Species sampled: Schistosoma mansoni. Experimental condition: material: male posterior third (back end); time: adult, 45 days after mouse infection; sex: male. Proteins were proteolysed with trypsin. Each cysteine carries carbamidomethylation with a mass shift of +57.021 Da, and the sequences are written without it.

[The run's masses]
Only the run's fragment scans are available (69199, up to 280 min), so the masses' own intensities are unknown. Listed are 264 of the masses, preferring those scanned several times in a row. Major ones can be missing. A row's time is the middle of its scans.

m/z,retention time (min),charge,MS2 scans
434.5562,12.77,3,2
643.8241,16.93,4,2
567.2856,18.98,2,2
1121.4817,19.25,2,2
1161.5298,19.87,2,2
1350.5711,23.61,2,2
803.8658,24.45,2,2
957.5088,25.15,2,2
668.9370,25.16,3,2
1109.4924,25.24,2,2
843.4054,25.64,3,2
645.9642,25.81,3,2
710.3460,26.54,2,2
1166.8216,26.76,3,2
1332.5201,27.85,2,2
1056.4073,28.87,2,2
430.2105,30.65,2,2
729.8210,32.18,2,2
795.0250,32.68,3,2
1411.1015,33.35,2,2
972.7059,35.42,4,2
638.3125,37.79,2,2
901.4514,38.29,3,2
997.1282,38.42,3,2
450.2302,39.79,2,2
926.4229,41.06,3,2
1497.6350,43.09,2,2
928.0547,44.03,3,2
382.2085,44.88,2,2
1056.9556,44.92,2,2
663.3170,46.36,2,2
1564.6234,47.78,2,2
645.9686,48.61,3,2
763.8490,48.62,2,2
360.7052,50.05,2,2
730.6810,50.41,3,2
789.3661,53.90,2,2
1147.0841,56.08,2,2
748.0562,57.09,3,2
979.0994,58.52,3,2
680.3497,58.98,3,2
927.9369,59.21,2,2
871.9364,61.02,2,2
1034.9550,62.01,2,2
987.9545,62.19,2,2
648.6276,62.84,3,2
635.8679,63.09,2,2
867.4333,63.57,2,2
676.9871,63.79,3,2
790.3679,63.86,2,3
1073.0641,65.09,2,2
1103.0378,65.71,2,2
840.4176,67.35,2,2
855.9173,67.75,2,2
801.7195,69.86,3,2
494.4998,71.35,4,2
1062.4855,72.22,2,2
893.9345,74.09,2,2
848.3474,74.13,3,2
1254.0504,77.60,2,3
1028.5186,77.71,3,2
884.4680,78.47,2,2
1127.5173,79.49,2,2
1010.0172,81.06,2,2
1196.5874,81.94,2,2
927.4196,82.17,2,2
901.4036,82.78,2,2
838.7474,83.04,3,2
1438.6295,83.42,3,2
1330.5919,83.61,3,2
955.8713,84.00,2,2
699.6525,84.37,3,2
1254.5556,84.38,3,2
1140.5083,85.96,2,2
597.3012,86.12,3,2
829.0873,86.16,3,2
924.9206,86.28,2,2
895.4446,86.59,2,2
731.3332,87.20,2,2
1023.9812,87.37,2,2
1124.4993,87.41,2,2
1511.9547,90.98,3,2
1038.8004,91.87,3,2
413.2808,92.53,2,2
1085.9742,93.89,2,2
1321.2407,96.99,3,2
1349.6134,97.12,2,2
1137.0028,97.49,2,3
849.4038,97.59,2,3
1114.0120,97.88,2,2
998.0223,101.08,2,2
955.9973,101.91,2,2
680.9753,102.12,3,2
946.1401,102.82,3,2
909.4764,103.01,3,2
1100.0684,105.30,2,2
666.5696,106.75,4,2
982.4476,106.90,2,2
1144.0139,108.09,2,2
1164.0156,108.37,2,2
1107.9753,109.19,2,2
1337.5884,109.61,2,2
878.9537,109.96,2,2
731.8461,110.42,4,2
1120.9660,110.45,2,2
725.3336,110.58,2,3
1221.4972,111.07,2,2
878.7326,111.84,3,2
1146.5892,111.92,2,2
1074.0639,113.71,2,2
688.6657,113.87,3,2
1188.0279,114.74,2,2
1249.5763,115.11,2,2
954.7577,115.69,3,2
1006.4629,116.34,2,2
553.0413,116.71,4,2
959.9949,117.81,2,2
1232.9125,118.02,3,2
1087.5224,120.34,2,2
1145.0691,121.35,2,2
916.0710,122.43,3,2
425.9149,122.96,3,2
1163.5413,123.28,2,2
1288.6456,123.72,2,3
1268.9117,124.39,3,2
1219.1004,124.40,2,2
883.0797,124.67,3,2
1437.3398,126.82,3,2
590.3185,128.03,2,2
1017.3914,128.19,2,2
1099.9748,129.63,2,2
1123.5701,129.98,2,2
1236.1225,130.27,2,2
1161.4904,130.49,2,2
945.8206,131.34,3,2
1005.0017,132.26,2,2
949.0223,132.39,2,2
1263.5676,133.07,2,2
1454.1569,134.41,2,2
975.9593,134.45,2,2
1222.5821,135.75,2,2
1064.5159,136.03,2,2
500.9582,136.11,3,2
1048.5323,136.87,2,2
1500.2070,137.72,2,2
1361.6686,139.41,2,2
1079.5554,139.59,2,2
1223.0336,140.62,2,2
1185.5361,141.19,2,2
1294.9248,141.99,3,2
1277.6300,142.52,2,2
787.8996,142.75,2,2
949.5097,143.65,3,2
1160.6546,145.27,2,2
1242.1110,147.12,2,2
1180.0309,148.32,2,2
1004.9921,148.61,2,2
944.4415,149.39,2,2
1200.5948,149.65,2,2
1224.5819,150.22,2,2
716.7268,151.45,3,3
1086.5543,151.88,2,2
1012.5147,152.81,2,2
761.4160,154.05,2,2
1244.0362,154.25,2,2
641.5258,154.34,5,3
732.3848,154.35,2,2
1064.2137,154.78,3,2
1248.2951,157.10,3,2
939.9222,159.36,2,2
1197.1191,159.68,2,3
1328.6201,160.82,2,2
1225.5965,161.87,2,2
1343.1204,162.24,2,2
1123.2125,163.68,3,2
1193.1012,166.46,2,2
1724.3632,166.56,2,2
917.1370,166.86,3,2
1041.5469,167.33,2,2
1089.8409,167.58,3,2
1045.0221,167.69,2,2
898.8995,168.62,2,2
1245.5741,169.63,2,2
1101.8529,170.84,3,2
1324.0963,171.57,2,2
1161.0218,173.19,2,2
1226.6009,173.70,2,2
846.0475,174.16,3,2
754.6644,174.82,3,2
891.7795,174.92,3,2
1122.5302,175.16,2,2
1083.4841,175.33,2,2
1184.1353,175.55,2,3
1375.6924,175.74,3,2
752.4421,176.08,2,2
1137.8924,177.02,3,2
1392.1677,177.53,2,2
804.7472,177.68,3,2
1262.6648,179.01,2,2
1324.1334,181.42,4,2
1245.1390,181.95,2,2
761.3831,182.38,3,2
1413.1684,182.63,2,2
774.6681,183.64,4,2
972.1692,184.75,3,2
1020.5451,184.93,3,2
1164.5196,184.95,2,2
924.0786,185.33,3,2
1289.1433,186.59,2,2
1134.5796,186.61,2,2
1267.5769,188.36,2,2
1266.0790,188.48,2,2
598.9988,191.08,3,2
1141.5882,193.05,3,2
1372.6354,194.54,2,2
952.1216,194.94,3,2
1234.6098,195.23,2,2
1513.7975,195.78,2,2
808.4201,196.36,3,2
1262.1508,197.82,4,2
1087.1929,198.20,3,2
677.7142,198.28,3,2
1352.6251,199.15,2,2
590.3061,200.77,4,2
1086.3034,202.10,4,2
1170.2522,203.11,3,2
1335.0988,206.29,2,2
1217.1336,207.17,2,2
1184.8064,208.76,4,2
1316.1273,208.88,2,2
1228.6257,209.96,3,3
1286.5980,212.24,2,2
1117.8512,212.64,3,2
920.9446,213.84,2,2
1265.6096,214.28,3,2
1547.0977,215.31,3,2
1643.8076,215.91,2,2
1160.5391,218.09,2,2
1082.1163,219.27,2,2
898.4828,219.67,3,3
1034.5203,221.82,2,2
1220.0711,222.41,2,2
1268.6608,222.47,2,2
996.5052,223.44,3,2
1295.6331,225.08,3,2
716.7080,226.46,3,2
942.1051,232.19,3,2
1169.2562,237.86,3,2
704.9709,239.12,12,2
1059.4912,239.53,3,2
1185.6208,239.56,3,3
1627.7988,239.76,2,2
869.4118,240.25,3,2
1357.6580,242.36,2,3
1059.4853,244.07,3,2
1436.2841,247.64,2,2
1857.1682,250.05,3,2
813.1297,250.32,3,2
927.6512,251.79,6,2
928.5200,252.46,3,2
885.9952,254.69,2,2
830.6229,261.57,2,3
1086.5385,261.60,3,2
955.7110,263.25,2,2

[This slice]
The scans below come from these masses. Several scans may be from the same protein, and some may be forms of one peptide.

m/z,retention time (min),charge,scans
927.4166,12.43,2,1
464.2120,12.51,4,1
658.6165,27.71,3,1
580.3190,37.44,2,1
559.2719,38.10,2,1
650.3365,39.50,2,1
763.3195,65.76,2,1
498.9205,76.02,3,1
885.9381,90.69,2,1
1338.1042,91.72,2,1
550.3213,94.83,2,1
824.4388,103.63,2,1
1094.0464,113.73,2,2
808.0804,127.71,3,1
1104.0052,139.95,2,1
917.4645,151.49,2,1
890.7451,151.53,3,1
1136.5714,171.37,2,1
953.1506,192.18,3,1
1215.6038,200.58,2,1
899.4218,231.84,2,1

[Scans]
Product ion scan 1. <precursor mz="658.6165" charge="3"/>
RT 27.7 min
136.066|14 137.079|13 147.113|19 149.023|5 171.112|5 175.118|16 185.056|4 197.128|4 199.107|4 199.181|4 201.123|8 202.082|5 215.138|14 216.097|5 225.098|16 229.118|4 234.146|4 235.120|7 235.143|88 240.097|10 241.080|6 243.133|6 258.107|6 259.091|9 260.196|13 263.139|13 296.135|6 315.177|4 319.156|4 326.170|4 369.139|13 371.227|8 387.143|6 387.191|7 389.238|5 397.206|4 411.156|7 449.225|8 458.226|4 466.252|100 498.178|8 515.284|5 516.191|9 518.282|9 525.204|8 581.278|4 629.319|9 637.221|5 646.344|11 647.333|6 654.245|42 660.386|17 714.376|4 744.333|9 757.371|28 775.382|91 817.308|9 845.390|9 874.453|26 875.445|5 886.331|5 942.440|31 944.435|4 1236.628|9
Interpretation: SHADNEYSQPTYDPHGR
Chance of being right: 99%
Other candidates: nothing close
Source protein: RRM domain-containing protein (c6969_g1_i1, A0A146MGA5)
Labelled peaks: 175.118 [y1] | 225.098 [b2] | 296.135 [b3] | 449.225 [y4-NH3] | 466.252 [y4] | 525.204 [b5] | 581.278 [y5] | 637.221 [b6-NH3] | 654.245 [b6] | 744.333 [y6] | 817.308 [b7] | 845.390 [y7] | 886.331 [b8-H2O] | 942.440 [y8]

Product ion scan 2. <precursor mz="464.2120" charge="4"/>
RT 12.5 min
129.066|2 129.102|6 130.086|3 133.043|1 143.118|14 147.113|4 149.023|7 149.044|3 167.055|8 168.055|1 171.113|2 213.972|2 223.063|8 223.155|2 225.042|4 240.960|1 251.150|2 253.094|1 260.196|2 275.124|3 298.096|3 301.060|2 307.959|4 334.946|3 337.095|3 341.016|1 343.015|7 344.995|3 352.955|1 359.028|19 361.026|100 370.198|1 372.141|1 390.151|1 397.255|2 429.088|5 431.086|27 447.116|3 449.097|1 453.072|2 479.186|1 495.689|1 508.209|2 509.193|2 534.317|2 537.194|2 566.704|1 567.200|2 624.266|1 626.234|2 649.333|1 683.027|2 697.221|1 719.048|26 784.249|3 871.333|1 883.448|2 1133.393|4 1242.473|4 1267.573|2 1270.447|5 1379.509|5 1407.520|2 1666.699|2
Interpretation: AVQQCHCSPHDHHLK
Chance of being right: 90%
Other candidates: nothing close
Source protein: Uncharacterized protein (C4Q310)
Labelled peaks: 129.102 [y1-H2O] | 130.086 [y1-NH3] | 133.043 [immonium C(cam)] | 143.118 [a2] | 147.113 [y1] | 171.113 [b2] | 260.196 [y2] | 397.255 [y3] | 534.317 [y4] | 883.448 [y7] | 1267.573 [y10] | 1666.699 [y13-NH3]

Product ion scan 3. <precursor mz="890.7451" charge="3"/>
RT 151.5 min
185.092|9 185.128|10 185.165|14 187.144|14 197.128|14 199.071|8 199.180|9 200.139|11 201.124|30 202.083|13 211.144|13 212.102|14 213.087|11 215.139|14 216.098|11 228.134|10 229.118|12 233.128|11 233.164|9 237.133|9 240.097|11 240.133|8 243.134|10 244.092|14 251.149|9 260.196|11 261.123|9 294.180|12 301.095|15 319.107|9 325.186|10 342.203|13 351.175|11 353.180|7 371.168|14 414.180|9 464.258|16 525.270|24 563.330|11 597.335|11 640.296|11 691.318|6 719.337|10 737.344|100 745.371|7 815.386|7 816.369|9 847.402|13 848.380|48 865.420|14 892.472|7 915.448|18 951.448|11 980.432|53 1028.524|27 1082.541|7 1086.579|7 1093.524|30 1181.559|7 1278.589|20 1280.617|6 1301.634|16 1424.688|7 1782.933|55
Interpretation: no peptide assigned
Several fragments fit a peptide of similar m/z: ACSIAQTAFNESIGQLDQPDSGSFK [z=3] - 294.180 [y2] | 319.107 [b3] | 525.270 [y5] | 640.296 [y6] | 737.344 [y7] | 980.432 [y9] | 1278.589 [y12]

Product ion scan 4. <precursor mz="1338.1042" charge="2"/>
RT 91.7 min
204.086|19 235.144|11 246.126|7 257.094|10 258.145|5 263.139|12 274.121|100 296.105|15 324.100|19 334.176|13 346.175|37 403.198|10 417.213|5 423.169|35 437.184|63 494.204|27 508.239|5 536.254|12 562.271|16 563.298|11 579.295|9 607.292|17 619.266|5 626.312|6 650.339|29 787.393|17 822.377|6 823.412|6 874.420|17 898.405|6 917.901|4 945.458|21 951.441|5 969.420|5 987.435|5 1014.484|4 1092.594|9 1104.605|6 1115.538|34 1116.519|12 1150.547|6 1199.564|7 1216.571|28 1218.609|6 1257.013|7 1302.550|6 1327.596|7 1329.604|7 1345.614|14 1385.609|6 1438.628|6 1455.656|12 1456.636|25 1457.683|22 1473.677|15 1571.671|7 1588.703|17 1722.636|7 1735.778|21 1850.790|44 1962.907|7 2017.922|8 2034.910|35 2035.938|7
Interpretation: unidentified

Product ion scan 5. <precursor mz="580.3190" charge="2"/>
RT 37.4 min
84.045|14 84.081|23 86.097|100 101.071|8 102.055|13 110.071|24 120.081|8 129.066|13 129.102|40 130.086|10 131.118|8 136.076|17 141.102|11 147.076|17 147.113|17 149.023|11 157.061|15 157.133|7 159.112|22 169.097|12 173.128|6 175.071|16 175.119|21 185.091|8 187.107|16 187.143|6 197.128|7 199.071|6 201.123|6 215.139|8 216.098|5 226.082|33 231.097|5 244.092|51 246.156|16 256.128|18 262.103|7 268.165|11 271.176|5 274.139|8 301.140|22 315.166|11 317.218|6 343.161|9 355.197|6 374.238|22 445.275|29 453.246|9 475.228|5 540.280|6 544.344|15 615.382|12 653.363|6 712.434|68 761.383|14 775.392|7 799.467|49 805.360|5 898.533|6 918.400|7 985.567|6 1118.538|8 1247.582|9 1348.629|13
Interpretation: SSSVSPAVAGGIK
Chance of being right: 99%
Other candidates: nothing close
Source protein: Uncharacterized protein (C4Q310)
Labelled peaks: 84.081 [immonium K-NH3] | 86.097 [immonium L/I] | 101.071 [int. AG-CO] | 129.066 [int. AG] | 129.102 [y1-H2O] | 130.086 [y1-NH3] | 141.102 [int. PA-CO] | 147.076 [a2] | 147.113 [y1] | 157.061 [b2-H2O] | 159.112 [int. SV-CO] | 169.097 [int. PA] | 175.071 [b2] | 185.091 [int. SP] | 187.107 [int. SV] | 244.092 [b3-H2O] | 256.128 [int. SPA] | 262.103 [b3] | 268.165 [int. PAV] | 274.139 [int. SSV] | 317.218 [y3] | 343.161 [b4-H2O] | 355.197 [int. VSPA] | 374.238 [y4] | 445.275 [y5] | 453.246 [int. PAVAGG] | 544.344 [y6] | 615.382 [y7] | 712.434 [y8] | 799.467 [y9] | 898.533 [y10] | 985.567 [y11]

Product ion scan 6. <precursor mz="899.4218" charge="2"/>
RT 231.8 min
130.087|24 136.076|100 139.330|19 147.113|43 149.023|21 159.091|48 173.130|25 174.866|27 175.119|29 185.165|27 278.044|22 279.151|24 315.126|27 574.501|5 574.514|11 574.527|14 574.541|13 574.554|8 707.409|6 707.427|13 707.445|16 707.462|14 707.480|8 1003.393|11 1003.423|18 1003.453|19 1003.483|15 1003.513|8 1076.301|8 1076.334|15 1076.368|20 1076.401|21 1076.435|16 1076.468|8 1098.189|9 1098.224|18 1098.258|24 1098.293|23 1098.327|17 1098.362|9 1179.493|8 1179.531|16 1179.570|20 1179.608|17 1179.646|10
Interpretation: no peptide assigned

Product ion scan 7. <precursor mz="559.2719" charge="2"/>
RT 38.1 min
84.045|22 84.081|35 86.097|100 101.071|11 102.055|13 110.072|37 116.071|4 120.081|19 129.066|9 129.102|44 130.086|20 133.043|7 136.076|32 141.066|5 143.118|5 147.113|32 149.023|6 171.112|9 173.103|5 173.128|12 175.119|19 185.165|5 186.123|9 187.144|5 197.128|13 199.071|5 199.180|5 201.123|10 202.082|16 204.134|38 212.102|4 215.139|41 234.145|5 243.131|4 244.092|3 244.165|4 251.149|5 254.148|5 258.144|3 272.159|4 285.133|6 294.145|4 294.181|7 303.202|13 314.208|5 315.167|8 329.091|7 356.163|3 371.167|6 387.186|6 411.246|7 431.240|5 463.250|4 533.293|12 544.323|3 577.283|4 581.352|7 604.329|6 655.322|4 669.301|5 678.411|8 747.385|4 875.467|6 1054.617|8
Interpretation: QGCEVLHFK
Chance of being right: 90%
Other candidates: nothing close
Source protein: Growth factor receptor-bound protein, putative (G4M1G7)
Labelled peaks: 84.045 [immonium E-H2O] | 84.081 [immonium K-NH3] | 86.097 [immonium L/I] | 101.071 [a1] | 102.055 [immonium E] | 110.072 [immonium H] | 120.081 [immonium F] | 129.102 [y1-H2O] | 130.086 [y1-NH3] | 133.043 [immonium C(cam)] | 147.113 [y1] | 294.181 [y2] | 329.091 [b3-NH3] | 431.240 [y3] | 544.323 [y4] | 669.301 [b6-H2O]

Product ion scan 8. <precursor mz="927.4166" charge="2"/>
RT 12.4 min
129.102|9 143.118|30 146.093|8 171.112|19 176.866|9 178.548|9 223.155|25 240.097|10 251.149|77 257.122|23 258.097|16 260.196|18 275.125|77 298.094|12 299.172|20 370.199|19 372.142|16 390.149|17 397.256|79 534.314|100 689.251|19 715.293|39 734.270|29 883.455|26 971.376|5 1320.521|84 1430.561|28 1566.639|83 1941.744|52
The same neutral mass as scan 2, at another charge and at about the same time. Recurring here: that scan's b2, y2, y3, y4 and y7.
Interpretation: AVQQCHCSPHDHHLK
Chance of being right: 90%
Other candidates: nothing close
Source protein: Uncharacterized protein (C4Q310)
Labelled peaks: 129.102 [y1-H2O] | 143.118 [a2] | 171.112 [b2] | 260.196 [y2] | 299.172 [b3] | 390.149 [int. HDH] | 397.256 [y3] | 534.314 [y4] | 883.455 [y7] | 971.376 [b8] | 1320.521 [b11]

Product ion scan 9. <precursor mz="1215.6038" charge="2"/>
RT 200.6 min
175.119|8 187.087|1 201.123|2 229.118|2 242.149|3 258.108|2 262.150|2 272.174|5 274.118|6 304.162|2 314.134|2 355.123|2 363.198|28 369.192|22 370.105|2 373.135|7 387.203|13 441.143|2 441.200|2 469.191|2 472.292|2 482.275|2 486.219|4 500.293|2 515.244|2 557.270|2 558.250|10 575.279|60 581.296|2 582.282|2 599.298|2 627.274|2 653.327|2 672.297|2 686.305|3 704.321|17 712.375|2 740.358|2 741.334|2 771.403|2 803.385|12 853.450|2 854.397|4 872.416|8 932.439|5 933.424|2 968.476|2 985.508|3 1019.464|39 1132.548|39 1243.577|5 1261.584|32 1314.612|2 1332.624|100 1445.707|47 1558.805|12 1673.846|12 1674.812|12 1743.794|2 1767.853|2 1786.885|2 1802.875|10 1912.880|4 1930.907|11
Interpretation: LSWLQEDLIAEISEVEPDTSR
Chance of being right: 99%
Other candidates: nothing close
Source protein: Uncharacterized protein (C4Q310)
Labelled peaks: 175.119 [y1] | 201.123 [b2] | 229.118 [int. DL] | 242.149 [int. LQ] | 258.108 [int. QE] | 262.150 [y2] | 274.118 [int. SW] | 314.134 [int. PDT] | 355.123 [int. QED-H2O] | 363.198 [y3] | 369.192 [b3-H2O] | 373.135 [int. QED] | 387.203 [b3] | 441.200 [int. VEPD] | 472.292 [a4] | 482.275 [b4-H2O] | 486.219 [int. LQED] | 500.293 [b4] | 557.270 [y5-H2O] | 558.250 [y5-NH3] | 575.279 [y5] | 686.305 [y6-H2O] | 704.321 [y6] | 740.358 [b6-NH3] | 771.403 [y14-NH3++] | 803.385 [y7] | 854.397 [b7-H2O] | 872.416 [b7] | 932.439 [y8] | 968.476 [b8-NH3] | 985.508 [b8] | 1019.464 [y9] | 1132.548 [y10] | 1243.577 [y11-H2O] | 1261.584 [y11] | 1314.612 [y12-H2O] | 1332.624 [y12] | 1445.707 [y13] | 1558.805 [y14] | 1673.846 [y15] | 1802.875 [y16] | 1912.880 [y17-H2O] | 1930.907 [y17]

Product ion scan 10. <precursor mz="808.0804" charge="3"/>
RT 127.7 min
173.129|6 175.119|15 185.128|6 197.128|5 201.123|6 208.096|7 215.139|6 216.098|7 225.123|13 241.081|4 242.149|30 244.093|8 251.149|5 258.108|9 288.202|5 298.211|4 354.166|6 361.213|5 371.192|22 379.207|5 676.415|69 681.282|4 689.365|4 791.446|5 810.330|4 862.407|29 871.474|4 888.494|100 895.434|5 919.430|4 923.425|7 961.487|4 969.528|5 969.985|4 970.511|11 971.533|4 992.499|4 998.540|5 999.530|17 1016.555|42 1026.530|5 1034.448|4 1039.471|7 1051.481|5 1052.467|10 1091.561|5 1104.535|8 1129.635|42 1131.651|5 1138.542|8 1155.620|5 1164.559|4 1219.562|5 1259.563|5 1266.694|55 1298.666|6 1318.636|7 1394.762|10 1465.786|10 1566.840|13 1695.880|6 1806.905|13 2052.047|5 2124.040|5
Interpretation: LQEIDQETAQHLQPDGAFILR
Chance of being right: 99%
Other candidates: nothing close
Source protein: Growth factor receptor-bound protein, putative (G4M1G7)
Labelled peaks: 175.119 [y1] | 216.098 [int. DQ-CO] | 225.123 [b2-NH3] | 242.149 [b2] | 244.093 [int. DQ] | 251.149 [int. HL] | 258.108 [int. QE] | 288.202 [y2] | 354.166 [b3-NH3] | 371.192 [b3] | 379.207 [int. QHL] | 676.415 [y6] | 689.365 [y12-NH3++] | 791.446 [y7] | 871.474 [y8-NH3] | 888.494 [y8] | 969.985 [y17++] | 998.540 [y9-H2O] | 999.530 [y9-NH3] | 1016.555 [y9] | 1026.530 [y18++] | 1129.635 [y10] | 1138.542 [b10-H2O] | 1266.694 [y11] | 1394.762 [y12] | 1465.786 [y13] | 1566.840 [y14] | 1695.880 [y15] | 1806.905 [y16-NH3] | 2052.047 [y18]

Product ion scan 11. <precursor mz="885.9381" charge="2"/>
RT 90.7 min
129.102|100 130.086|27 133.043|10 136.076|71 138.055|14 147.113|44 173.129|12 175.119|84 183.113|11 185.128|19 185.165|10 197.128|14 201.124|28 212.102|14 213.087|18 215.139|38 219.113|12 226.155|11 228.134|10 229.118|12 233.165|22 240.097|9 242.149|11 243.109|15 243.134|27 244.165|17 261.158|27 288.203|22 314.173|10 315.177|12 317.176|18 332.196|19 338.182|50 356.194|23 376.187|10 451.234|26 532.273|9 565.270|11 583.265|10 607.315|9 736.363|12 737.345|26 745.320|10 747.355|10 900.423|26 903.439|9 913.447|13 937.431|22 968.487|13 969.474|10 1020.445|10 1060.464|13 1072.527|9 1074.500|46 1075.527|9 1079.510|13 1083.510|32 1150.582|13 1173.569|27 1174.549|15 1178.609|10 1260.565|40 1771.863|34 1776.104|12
Interpretation: EIGGQLVHAELNGDYR
Chance of being right: 99%
Other candidates: nothing close
Source protein: RRM domain-containing protein (c6969_g1_i1, A0A146MGA5)
Labelled peaks: 136.076 [immonium Y] | 175.119 [y1] | 215.139 [a2] | 228.134 [int. IGG] | 243.109 [int. GGQ] | 243.134 [b2] | 338.182 [y2] | 356.194 [int. IGGQ] | 736.363 [y13++] | 737.345 [y6] | 937.431 [y8] | 1074.500 [y9] | 1173.569 [y10]

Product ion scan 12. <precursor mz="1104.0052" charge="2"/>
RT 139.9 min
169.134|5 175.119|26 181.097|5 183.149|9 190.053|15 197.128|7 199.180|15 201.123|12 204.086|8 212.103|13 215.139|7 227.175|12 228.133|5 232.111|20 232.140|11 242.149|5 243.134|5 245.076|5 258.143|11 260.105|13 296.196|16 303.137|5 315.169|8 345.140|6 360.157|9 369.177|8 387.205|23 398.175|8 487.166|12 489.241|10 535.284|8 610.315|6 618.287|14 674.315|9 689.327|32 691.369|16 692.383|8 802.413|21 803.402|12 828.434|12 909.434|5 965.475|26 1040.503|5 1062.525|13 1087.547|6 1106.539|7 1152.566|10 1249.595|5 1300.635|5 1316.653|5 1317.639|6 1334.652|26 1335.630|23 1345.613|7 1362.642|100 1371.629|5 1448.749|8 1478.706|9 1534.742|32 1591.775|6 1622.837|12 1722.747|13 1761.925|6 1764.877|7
Interpretation: ILCVEDDPNWYLAEQEGR
Chance of being right: 99%
Other candidates: nothing close
Source protein: Growth factor receptor-bound protein, putative (G4M1G7)
Labelled peaks: 175.119 [y1] | 199.180 [a2] | 227.175 [b2] | 232.140 [y2] | 387.205 [b3] | 489.241 [y4] | 618.287 [y5] | 689.327 [y6] | 802.413 [y7] | 965.475 [y8] | 1345.613 [y11-NH3] | 1362.642 [y11]

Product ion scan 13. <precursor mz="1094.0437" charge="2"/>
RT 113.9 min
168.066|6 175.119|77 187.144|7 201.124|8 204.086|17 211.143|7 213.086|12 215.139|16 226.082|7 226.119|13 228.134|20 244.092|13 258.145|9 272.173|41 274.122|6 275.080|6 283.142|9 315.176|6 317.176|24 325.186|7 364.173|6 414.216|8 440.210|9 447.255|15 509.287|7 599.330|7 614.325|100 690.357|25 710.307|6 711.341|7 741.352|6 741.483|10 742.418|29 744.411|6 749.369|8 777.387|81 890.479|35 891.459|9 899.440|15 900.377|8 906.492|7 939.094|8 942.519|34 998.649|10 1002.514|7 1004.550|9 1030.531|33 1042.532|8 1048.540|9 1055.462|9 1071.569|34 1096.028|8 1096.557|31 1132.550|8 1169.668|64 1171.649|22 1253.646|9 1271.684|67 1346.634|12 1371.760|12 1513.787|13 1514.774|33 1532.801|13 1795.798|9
Interpretation: WLNENCVSIESIKPQVDR
Chance of being right: 90%
Other candidates: nothing close
Source protein: Adenosylhomocysteinase (G4LX03)
Labelled peaks: 175.119 [y1] | 272.173 [a2] | 325.186 [int. PQV] | 414.216 [b3] | 440.210 [int. PQVD] | 614.325 [y5] | 742.418 [y6] | 942.519 [y8] | 1071.569 [y9] | 1271.684 [y11] | 1513.787 [y13-NH3]

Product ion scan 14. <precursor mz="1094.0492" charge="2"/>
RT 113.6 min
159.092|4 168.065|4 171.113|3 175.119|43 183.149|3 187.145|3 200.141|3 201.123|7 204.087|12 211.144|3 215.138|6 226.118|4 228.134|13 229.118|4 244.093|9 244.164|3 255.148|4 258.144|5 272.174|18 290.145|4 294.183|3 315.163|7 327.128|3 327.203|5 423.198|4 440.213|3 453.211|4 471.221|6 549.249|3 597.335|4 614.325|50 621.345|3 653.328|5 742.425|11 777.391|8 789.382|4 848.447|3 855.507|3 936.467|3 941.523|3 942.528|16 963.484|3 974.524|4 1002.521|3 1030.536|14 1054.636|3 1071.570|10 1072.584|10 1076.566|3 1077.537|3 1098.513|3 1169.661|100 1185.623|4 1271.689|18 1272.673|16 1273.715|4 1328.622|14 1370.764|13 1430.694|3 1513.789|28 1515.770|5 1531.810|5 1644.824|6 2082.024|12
Same precursor as scan 13 and at about the same time. Recurring here: that scan's y1, y5, y6, y8, y9 and y11.
Interpretation: WLNENCVSIESIKPQVDR
Chance of being right: 99%
Other candidates: nothing close
Source protein: Adenosylhomocysteinase (G4LX03)
Labelled peaks: 159.092 [immonium W] | 175.119 [y1] | 272.174 [a2] | 290.145 [y2] | 440.213 [int. PQVD] | 471.221 [int. LNEN] | 614.325 [y5] | 742.425 [y6] | 855.507 [y7] | 942.528 [y8] | 1071.570 [y9] | 1098.513 [b9-H2O] | 1271.689 [y11] | 1370.764 [y12] | 1513.789 [y13-NH3] | 1644.824 [y14]

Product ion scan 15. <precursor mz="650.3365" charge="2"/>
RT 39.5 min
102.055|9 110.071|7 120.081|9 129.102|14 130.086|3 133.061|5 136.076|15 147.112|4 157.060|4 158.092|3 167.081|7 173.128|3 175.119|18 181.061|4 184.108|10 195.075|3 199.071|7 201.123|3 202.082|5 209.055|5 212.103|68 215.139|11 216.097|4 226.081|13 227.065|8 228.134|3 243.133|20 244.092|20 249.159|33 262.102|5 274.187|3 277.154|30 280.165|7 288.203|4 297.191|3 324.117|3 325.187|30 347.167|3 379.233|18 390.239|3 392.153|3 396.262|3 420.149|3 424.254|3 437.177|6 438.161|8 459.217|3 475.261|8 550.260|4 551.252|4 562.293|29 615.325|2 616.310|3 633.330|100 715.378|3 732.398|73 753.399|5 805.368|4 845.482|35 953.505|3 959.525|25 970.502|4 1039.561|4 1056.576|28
Interpretation: ENPNLVASSNVR
Chance of being right: 99%
Other candidates: nothing close
Source protein: Uncharacterized protein (C4Q310)
Labelled peaks: 102.055 [a1] | 158.092 [y1-NH3] | 175.119 [y1] | 184.108 [int. NP-CO] | 202.082 [int. SN] | 212.103 [int. NP] | 216.097 [a2] | 226.081 [b2-H2O] | 227.065 [b2-NH3] | 228.134 [int. NL] | 244.092 [b2] | 274.187 [y2] | 324.117 [b3-NH3] | 325.187 [int. PNL] | 424.254 [int. PNLV] | 437.177 [b4-H2O] | 438.161 [b4-NH3] | 475.261 [y4] | 550.260 [b5-H2O] | 562.293 [y5] | 615.325 [y6-H2O] | 616.310 [y6-NH3] | 633.330 [y6] | 715.378 [y7-NH3] | 732.398 [y7] | 845.482 [y8] | 959.525 [y9] | 1056.576 [y10]

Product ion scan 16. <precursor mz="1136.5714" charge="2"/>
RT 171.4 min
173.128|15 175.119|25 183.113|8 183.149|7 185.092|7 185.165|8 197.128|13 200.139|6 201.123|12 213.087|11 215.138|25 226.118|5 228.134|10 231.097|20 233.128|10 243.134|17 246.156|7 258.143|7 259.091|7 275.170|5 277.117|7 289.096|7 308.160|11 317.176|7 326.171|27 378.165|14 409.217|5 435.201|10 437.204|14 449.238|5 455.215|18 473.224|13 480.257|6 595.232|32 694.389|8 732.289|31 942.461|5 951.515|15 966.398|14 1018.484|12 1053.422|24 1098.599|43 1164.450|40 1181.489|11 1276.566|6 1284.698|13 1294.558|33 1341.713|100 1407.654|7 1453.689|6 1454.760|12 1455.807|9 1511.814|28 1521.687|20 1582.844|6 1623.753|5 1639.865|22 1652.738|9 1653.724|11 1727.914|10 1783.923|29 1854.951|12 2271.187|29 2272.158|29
Interpretation: TVGCAGSGAGIGSVFGSLTLAYAR
Chance of being right: 99%
Other candidates: nothing close
Source protein: ATPase protein 9 (A0A3Q0KBF1)
Labelled peaks: 173.128 [a2] | 175.119 [y1] | 183.113 [b2-H2O] | 201.123 [b2] | 228.134 [int. GIG] | 246.156 [y2] | 258.143 [b3] | 289.096 [int. GCA] | 409.217 [y3] | 449.238 [int. TLAY] | 480.257 [y4] | 694.389 [y6] | 951.515 [y9] | 1098.599 [y10] | 1284.698 [y12] | 1341.713 [y13] | 1511.814 [y15] | 1582.844 [y16] | 1639.865 [y17] | 1783.923 [y19] | 1854.951 [y20]

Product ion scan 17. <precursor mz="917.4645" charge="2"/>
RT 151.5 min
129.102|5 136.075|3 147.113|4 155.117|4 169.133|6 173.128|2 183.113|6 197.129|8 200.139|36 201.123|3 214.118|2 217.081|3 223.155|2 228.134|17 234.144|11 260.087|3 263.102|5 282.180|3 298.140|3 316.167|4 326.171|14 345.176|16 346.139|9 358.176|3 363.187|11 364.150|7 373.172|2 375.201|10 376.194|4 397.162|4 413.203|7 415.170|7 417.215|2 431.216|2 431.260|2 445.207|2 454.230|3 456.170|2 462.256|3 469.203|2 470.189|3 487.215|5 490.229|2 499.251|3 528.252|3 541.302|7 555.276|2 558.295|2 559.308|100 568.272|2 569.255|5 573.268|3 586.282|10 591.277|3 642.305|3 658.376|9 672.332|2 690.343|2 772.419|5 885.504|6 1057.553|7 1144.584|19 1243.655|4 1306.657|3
Interpretation: NLFDTVSGDLNVPVESK
Chance of being right: 99%
Other candidates: nothing close
Source protein: Uncharacterized protein (C4Q310)
Labelled peaks: 129.102 [y1-H2O] | 147.113 [y1] | 169.133 [int. VP-CO] | 173.128 [int. TV-CO] | 183.113 [int. TV-H2O] | 197.129 [int. VP] | 200.139 [a2] | 201.123 [int. TV] | 214.118 [int. NV] | 217.081 [int. DT] | 228.134 [b2] | 234.144 [y2] | 260.087 [int. SGD] | 263.102 [int. FD] | 326.171 [int. PVE] | 345.176 [y3-H2O] | 346.139 [int. FDT-H2O] | 358.176 [b3-NH3] | 363.187 [y3] | 364.150 [int. FDT] | 373.172 [int. SGDL] | 375.201 [b3] | 413.203 [int. PVES] | 462.256 [y4] | 490.229 [b4] | 541.302 [y5-H2O] | 559.308 [y5] | 573.268 [b5-H2O] | 591.277 [b5] | 658.376 [y6] | 672.332 [b6-H2O] | 690.343 [b6] | 772.419 [y7] | 885.504 [y8] | 1057.553 [y10] | 1144.584 [y11] | 1243.655 [y12]

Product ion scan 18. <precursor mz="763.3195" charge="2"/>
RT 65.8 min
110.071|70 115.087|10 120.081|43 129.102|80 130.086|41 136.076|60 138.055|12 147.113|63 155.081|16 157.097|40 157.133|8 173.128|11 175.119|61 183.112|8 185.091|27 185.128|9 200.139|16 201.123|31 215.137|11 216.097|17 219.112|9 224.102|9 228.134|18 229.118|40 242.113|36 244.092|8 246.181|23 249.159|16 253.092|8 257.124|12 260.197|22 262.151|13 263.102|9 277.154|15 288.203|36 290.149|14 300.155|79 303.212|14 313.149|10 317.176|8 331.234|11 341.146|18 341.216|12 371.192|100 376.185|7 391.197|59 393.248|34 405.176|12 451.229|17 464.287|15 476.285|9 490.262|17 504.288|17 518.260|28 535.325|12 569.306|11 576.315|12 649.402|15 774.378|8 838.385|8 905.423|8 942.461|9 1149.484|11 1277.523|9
Interpretation: SPGADEMM[Oxidation]DNMALK
Chance of being right: 70%
Other candidates: SPGADEM[Oxidation]MDNMALK (confidence 30%)
Source protein: Uncharacterized protein (C4Q310)
Labelled peaks (top candidate): 129.102 [y1-H2O] | 130.086 [y1-NH3] | 147.113 [y1] | 157.097 [a2] | 185.091 [b2] | 224.102 [b3-H2O] | 242.113 [b3] | 260.197 [y2] | 313.149 [b4] | 331.234 [y3] | 576.315 [y5] | 774.378 [y7-CH4SO] | 838.385 [y7] | 905.423 [y8-CH4SO] | 1149.484 [y10-CH4SO]

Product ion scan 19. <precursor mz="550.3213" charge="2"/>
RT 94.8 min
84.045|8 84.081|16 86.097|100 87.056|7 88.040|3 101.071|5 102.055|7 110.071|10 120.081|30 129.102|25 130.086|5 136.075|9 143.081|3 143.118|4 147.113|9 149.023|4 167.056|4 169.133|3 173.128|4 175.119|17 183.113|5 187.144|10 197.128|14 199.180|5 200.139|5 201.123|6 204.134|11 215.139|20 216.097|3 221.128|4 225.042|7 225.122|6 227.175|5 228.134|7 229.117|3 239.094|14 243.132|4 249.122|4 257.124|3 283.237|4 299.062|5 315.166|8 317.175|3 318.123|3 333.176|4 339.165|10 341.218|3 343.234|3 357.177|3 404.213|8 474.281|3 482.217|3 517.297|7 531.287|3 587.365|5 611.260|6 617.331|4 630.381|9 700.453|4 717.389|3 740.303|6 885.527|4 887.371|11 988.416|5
Interpretation: ELNILLAEGK
Chance of being right: 99%
Other candidates: nothing close
Source protein: Uncharacterized protein (C4Q310)
Labelled peaks: 84.045 [immonium E-H2O] | 84.081 [immonium K-NH3] | 86.097 [immonium L/I] | 87.056 [immonium N] | 102.055 [a1] | 129.102 [y1-H2O] | 130.086 [y1-NH3] | 147.113 [y1] | 204.134 [y2] | 215.139 [a2] | 225.122 [b2-H2O] | 243.132 [b2] | 315.166 [y3-H2O] | 333.176 [y3] | 339.165 [b3-H2O] | 341.218 [int. LNI] | 357.177 [b3] | 404.213 [y4] | 517.297 [y5] | 630.381 [y6]
Apparently also in the isolation window: ITFEEFCR [z=2] - 175.119 [y1] | 482.217 [y3] | 611.260 [y4] | 740.303 [y5] | 887.371 [y6] | 988.416 [y7]

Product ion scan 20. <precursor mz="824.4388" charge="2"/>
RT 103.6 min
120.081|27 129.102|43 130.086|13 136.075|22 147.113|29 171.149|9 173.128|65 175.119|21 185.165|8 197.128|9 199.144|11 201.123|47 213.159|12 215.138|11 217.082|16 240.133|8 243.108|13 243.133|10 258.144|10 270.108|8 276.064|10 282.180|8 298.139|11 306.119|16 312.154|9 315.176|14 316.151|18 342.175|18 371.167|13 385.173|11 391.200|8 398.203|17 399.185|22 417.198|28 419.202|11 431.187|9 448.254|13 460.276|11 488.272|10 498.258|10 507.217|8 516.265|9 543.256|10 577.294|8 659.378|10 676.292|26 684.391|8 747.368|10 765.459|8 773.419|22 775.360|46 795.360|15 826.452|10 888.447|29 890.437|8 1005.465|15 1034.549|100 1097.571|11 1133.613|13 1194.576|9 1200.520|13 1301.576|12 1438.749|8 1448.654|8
Interpretation: KQADYLGVPVEGPFK
Chance of being right: 90%
Other candidates: nothing close
Source protein: Adenosylhomocysteinase (G4LX03)
Labelled peaks: 120.081 [immonium F] | 129.102 [y1-H2O] | 130.086 [y1-NH3] | 136.075 [immonium Y] | 147.113 [y1] | 240.133 [b2-NH3] | 448.254 [y4] | 577.294 [y5] | 773.419 [y7]

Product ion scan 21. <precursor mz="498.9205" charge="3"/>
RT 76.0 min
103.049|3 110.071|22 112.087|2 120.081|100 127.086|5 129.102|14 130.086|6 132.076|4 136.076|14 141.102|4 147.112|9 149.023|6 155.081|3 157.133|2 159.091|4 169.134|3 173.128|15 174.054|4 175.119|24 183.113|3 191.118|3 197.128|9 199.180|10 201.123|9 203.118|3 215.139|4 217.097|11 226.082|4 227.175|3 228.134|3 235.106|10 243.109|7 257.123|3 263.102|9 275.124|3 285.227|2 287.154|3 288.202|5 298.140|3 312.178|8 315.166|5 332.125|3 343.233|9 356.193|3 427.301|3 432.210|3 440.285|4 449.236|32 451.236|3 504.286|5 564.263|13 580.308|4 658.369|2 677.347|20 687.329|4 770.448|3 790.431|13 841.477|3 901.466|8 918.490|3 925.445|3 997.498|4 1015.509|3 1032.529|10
Interpretation: FDSINQLIDHHR
Chance of being right: 99%
Other candidates: nothing close
Source protein: Growth factor receptor-bound protein, putative (G4M1G7)
Labelled peaks: 110.071 [immonium H] | 112.087 [immonium R-NH3] | 120.081 [immonium F] | 173.128 [int. SI-CO] | 175.119 [y1] | 183.113 [int. SI-H2O] | 199.180 [int. LI-CO] | 201.123 [int. SI] | 227.175 [int. LI] | 228.134 [int. IN] | 235.106 [a2] | 243.109 [int. NQ] | 263.102 [b2] | 275.124 [int. HH] | 312.178 [y2] | 315.166 [int. SIN] | 332.125 [b3-H2O] | 356.193 [int. INQ] | 432.210 [y3-NH3] | 449.236 [y3] | 451.236 [y7-NH3++] | 564.263 [y4] | 677.347 [y5] | 790.431 [y6] | 901.466 [y7-NH3] | 918.490 [y7] | 1015.509 [y8-NH3] | 1032.529 [y8]

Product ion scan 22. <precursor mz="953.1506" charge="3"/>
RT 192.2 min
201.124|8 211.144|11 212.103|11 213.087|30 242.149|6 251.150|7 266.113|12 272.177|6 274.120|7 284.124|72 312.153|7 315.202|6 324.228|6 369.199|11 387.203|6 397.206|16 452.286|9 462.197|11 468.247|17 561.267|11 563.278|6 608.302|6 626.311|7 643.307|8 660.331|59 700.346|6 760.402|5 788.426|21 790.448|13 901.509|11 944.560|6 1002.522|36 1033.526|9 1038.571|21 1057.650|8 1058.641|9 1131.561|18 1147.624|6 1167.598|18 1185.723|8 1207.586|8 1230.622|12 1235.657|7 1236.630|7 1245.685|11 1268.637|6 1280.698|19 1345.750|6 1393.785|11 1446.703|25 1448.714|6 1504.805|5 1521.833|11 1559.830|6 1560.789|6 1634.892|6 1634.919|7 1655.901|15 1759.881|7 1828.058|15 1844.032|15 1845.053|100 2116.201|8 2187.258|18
Relative to scan 9, this peptide measures about 427.24 Da heavier. Shared peaks include that scan's b2 and b3. Shifted by that mass: that scan's y3 to 790.448 (y7 here), y5 to 1002.522 (y9 here), y6 to 1131.561 (y10 here), y7 to 1230.622 (y11 here), y9 to 1446.703 (y13 here).
Interpretation: LSWLQEDLIAEISEVEPDTSRGEIK
Chance of being right: 90%
Other candidates: nothing close
Source protein: Uncharacterized protein (C4Q310)
Labelled peaks: 201.124 [b2] | 369.199 [b3-H2O] | 387.203 [b3] | 790.448 [y7] | 1002.522 [y9] | 1131.561 [y10] | 1230.622 [y11] | 1446.703 [y13] | 1759.881 [y16]

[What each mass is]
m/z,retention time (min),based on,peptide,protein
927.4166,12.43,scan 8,AVQQCHCSPHDHHLK,Uncharacterized protein (C4Q310)
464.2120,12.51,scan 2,AVQQCHCSPHDHHLK,Uncharacterized protein (C4Q310)
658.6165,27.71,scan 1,SHADNEYSQPTYDPHGR,RRM domain-containing protein (A0A146MGA5)
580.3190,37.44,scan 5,SSSVSPAVAGGIK,Uncharacterized protein (C4Q310)
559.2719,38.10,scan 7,QGCEVLHFK,"Growth factor receptor-bound protein, putative (G4M1G7)"
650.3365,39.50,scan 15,ENPNLVASSNVR,Uncharacterized protein (C4Q310)
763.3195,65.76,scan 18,SPGADEMM[Oxidation]DNMALK (site uncertain),Uncharacterized protein (C4Q310)
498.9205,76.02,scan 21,FDSINQLIDHHR,"Growth factor receptor-bound protein, putative (G4M1G7)"
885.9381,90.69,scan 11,EIGGQLVHAELNGDYR,RRM domain-containing protein (A0A146MGA5)
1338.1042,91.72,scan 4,unknown,-
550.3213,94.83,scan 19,ELNILLAEGK,Uncharacterized protein (C4Q310)
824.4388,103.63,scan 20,KQADYLGVPVEGPFK,Adenosylhomocysteinase (G4LX03)
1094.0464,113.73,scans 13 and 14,WLNENCVSIESIKPQVDR,Adenosylhomocysteinase (G4LX03)
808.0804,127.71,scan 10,LQEIDQETAQHLQPDGAFILR,"Growth factor receptor-bound protein, putative (G4M1G7)"
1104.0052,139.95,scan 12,ILCVEDDPNWYLAEQEGR,"Growth factor receptor-bound protein, putative (G4M1G7)"
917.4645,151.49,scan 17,NLFDTVSGDLNVPVESK,Uncharacterized protein (C4Q310)
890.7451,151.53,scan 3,unknown,-
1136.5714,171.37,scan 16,TVGCAGSGAGIGSVFGSLTLAYAR,ATPase protein 9 (A0A3Q0KBF1)
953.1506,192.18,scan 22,LSWLQEDLIAEISEVEPDTSRGEIK,Uncharacterized protein (C4Q310)
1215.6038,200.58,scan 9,LSWLQEDLIAEISEVEPDTSR,Uncharacterized protein (C4Q310)
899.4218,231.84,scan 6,unknown,-

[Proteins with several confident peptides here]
- Scans 1 and 11: 2 peptides of RRM domain-containing protein (c6969_g1_i1, A0A146MGA5). These scans cover residues 81-96 and 119-135 of its 376 residues.
- Scans 2, 5, 8, 9, 15, 17, 18, 19 and 22: 8 peptides of Uncharacterized protein (C4Q310). These scans cover residues 21-33, 45-86, 91-117, 173-182 and 188-201 of its 219 residues.
- Scans 7, 10, 12 and 21: 4 peptides of Growth factor receptor-bound protein, putative (G4M1G7). These scans cover residues 27-44, 74-94, 109-117 and 133-144 of its 234 residues.
- Scans 13, 14 and 20: 2 peptides of Adenosylhomocysteinase (G4LX03). These scans cover residues 310-327 and 412-426 of its 432 residues.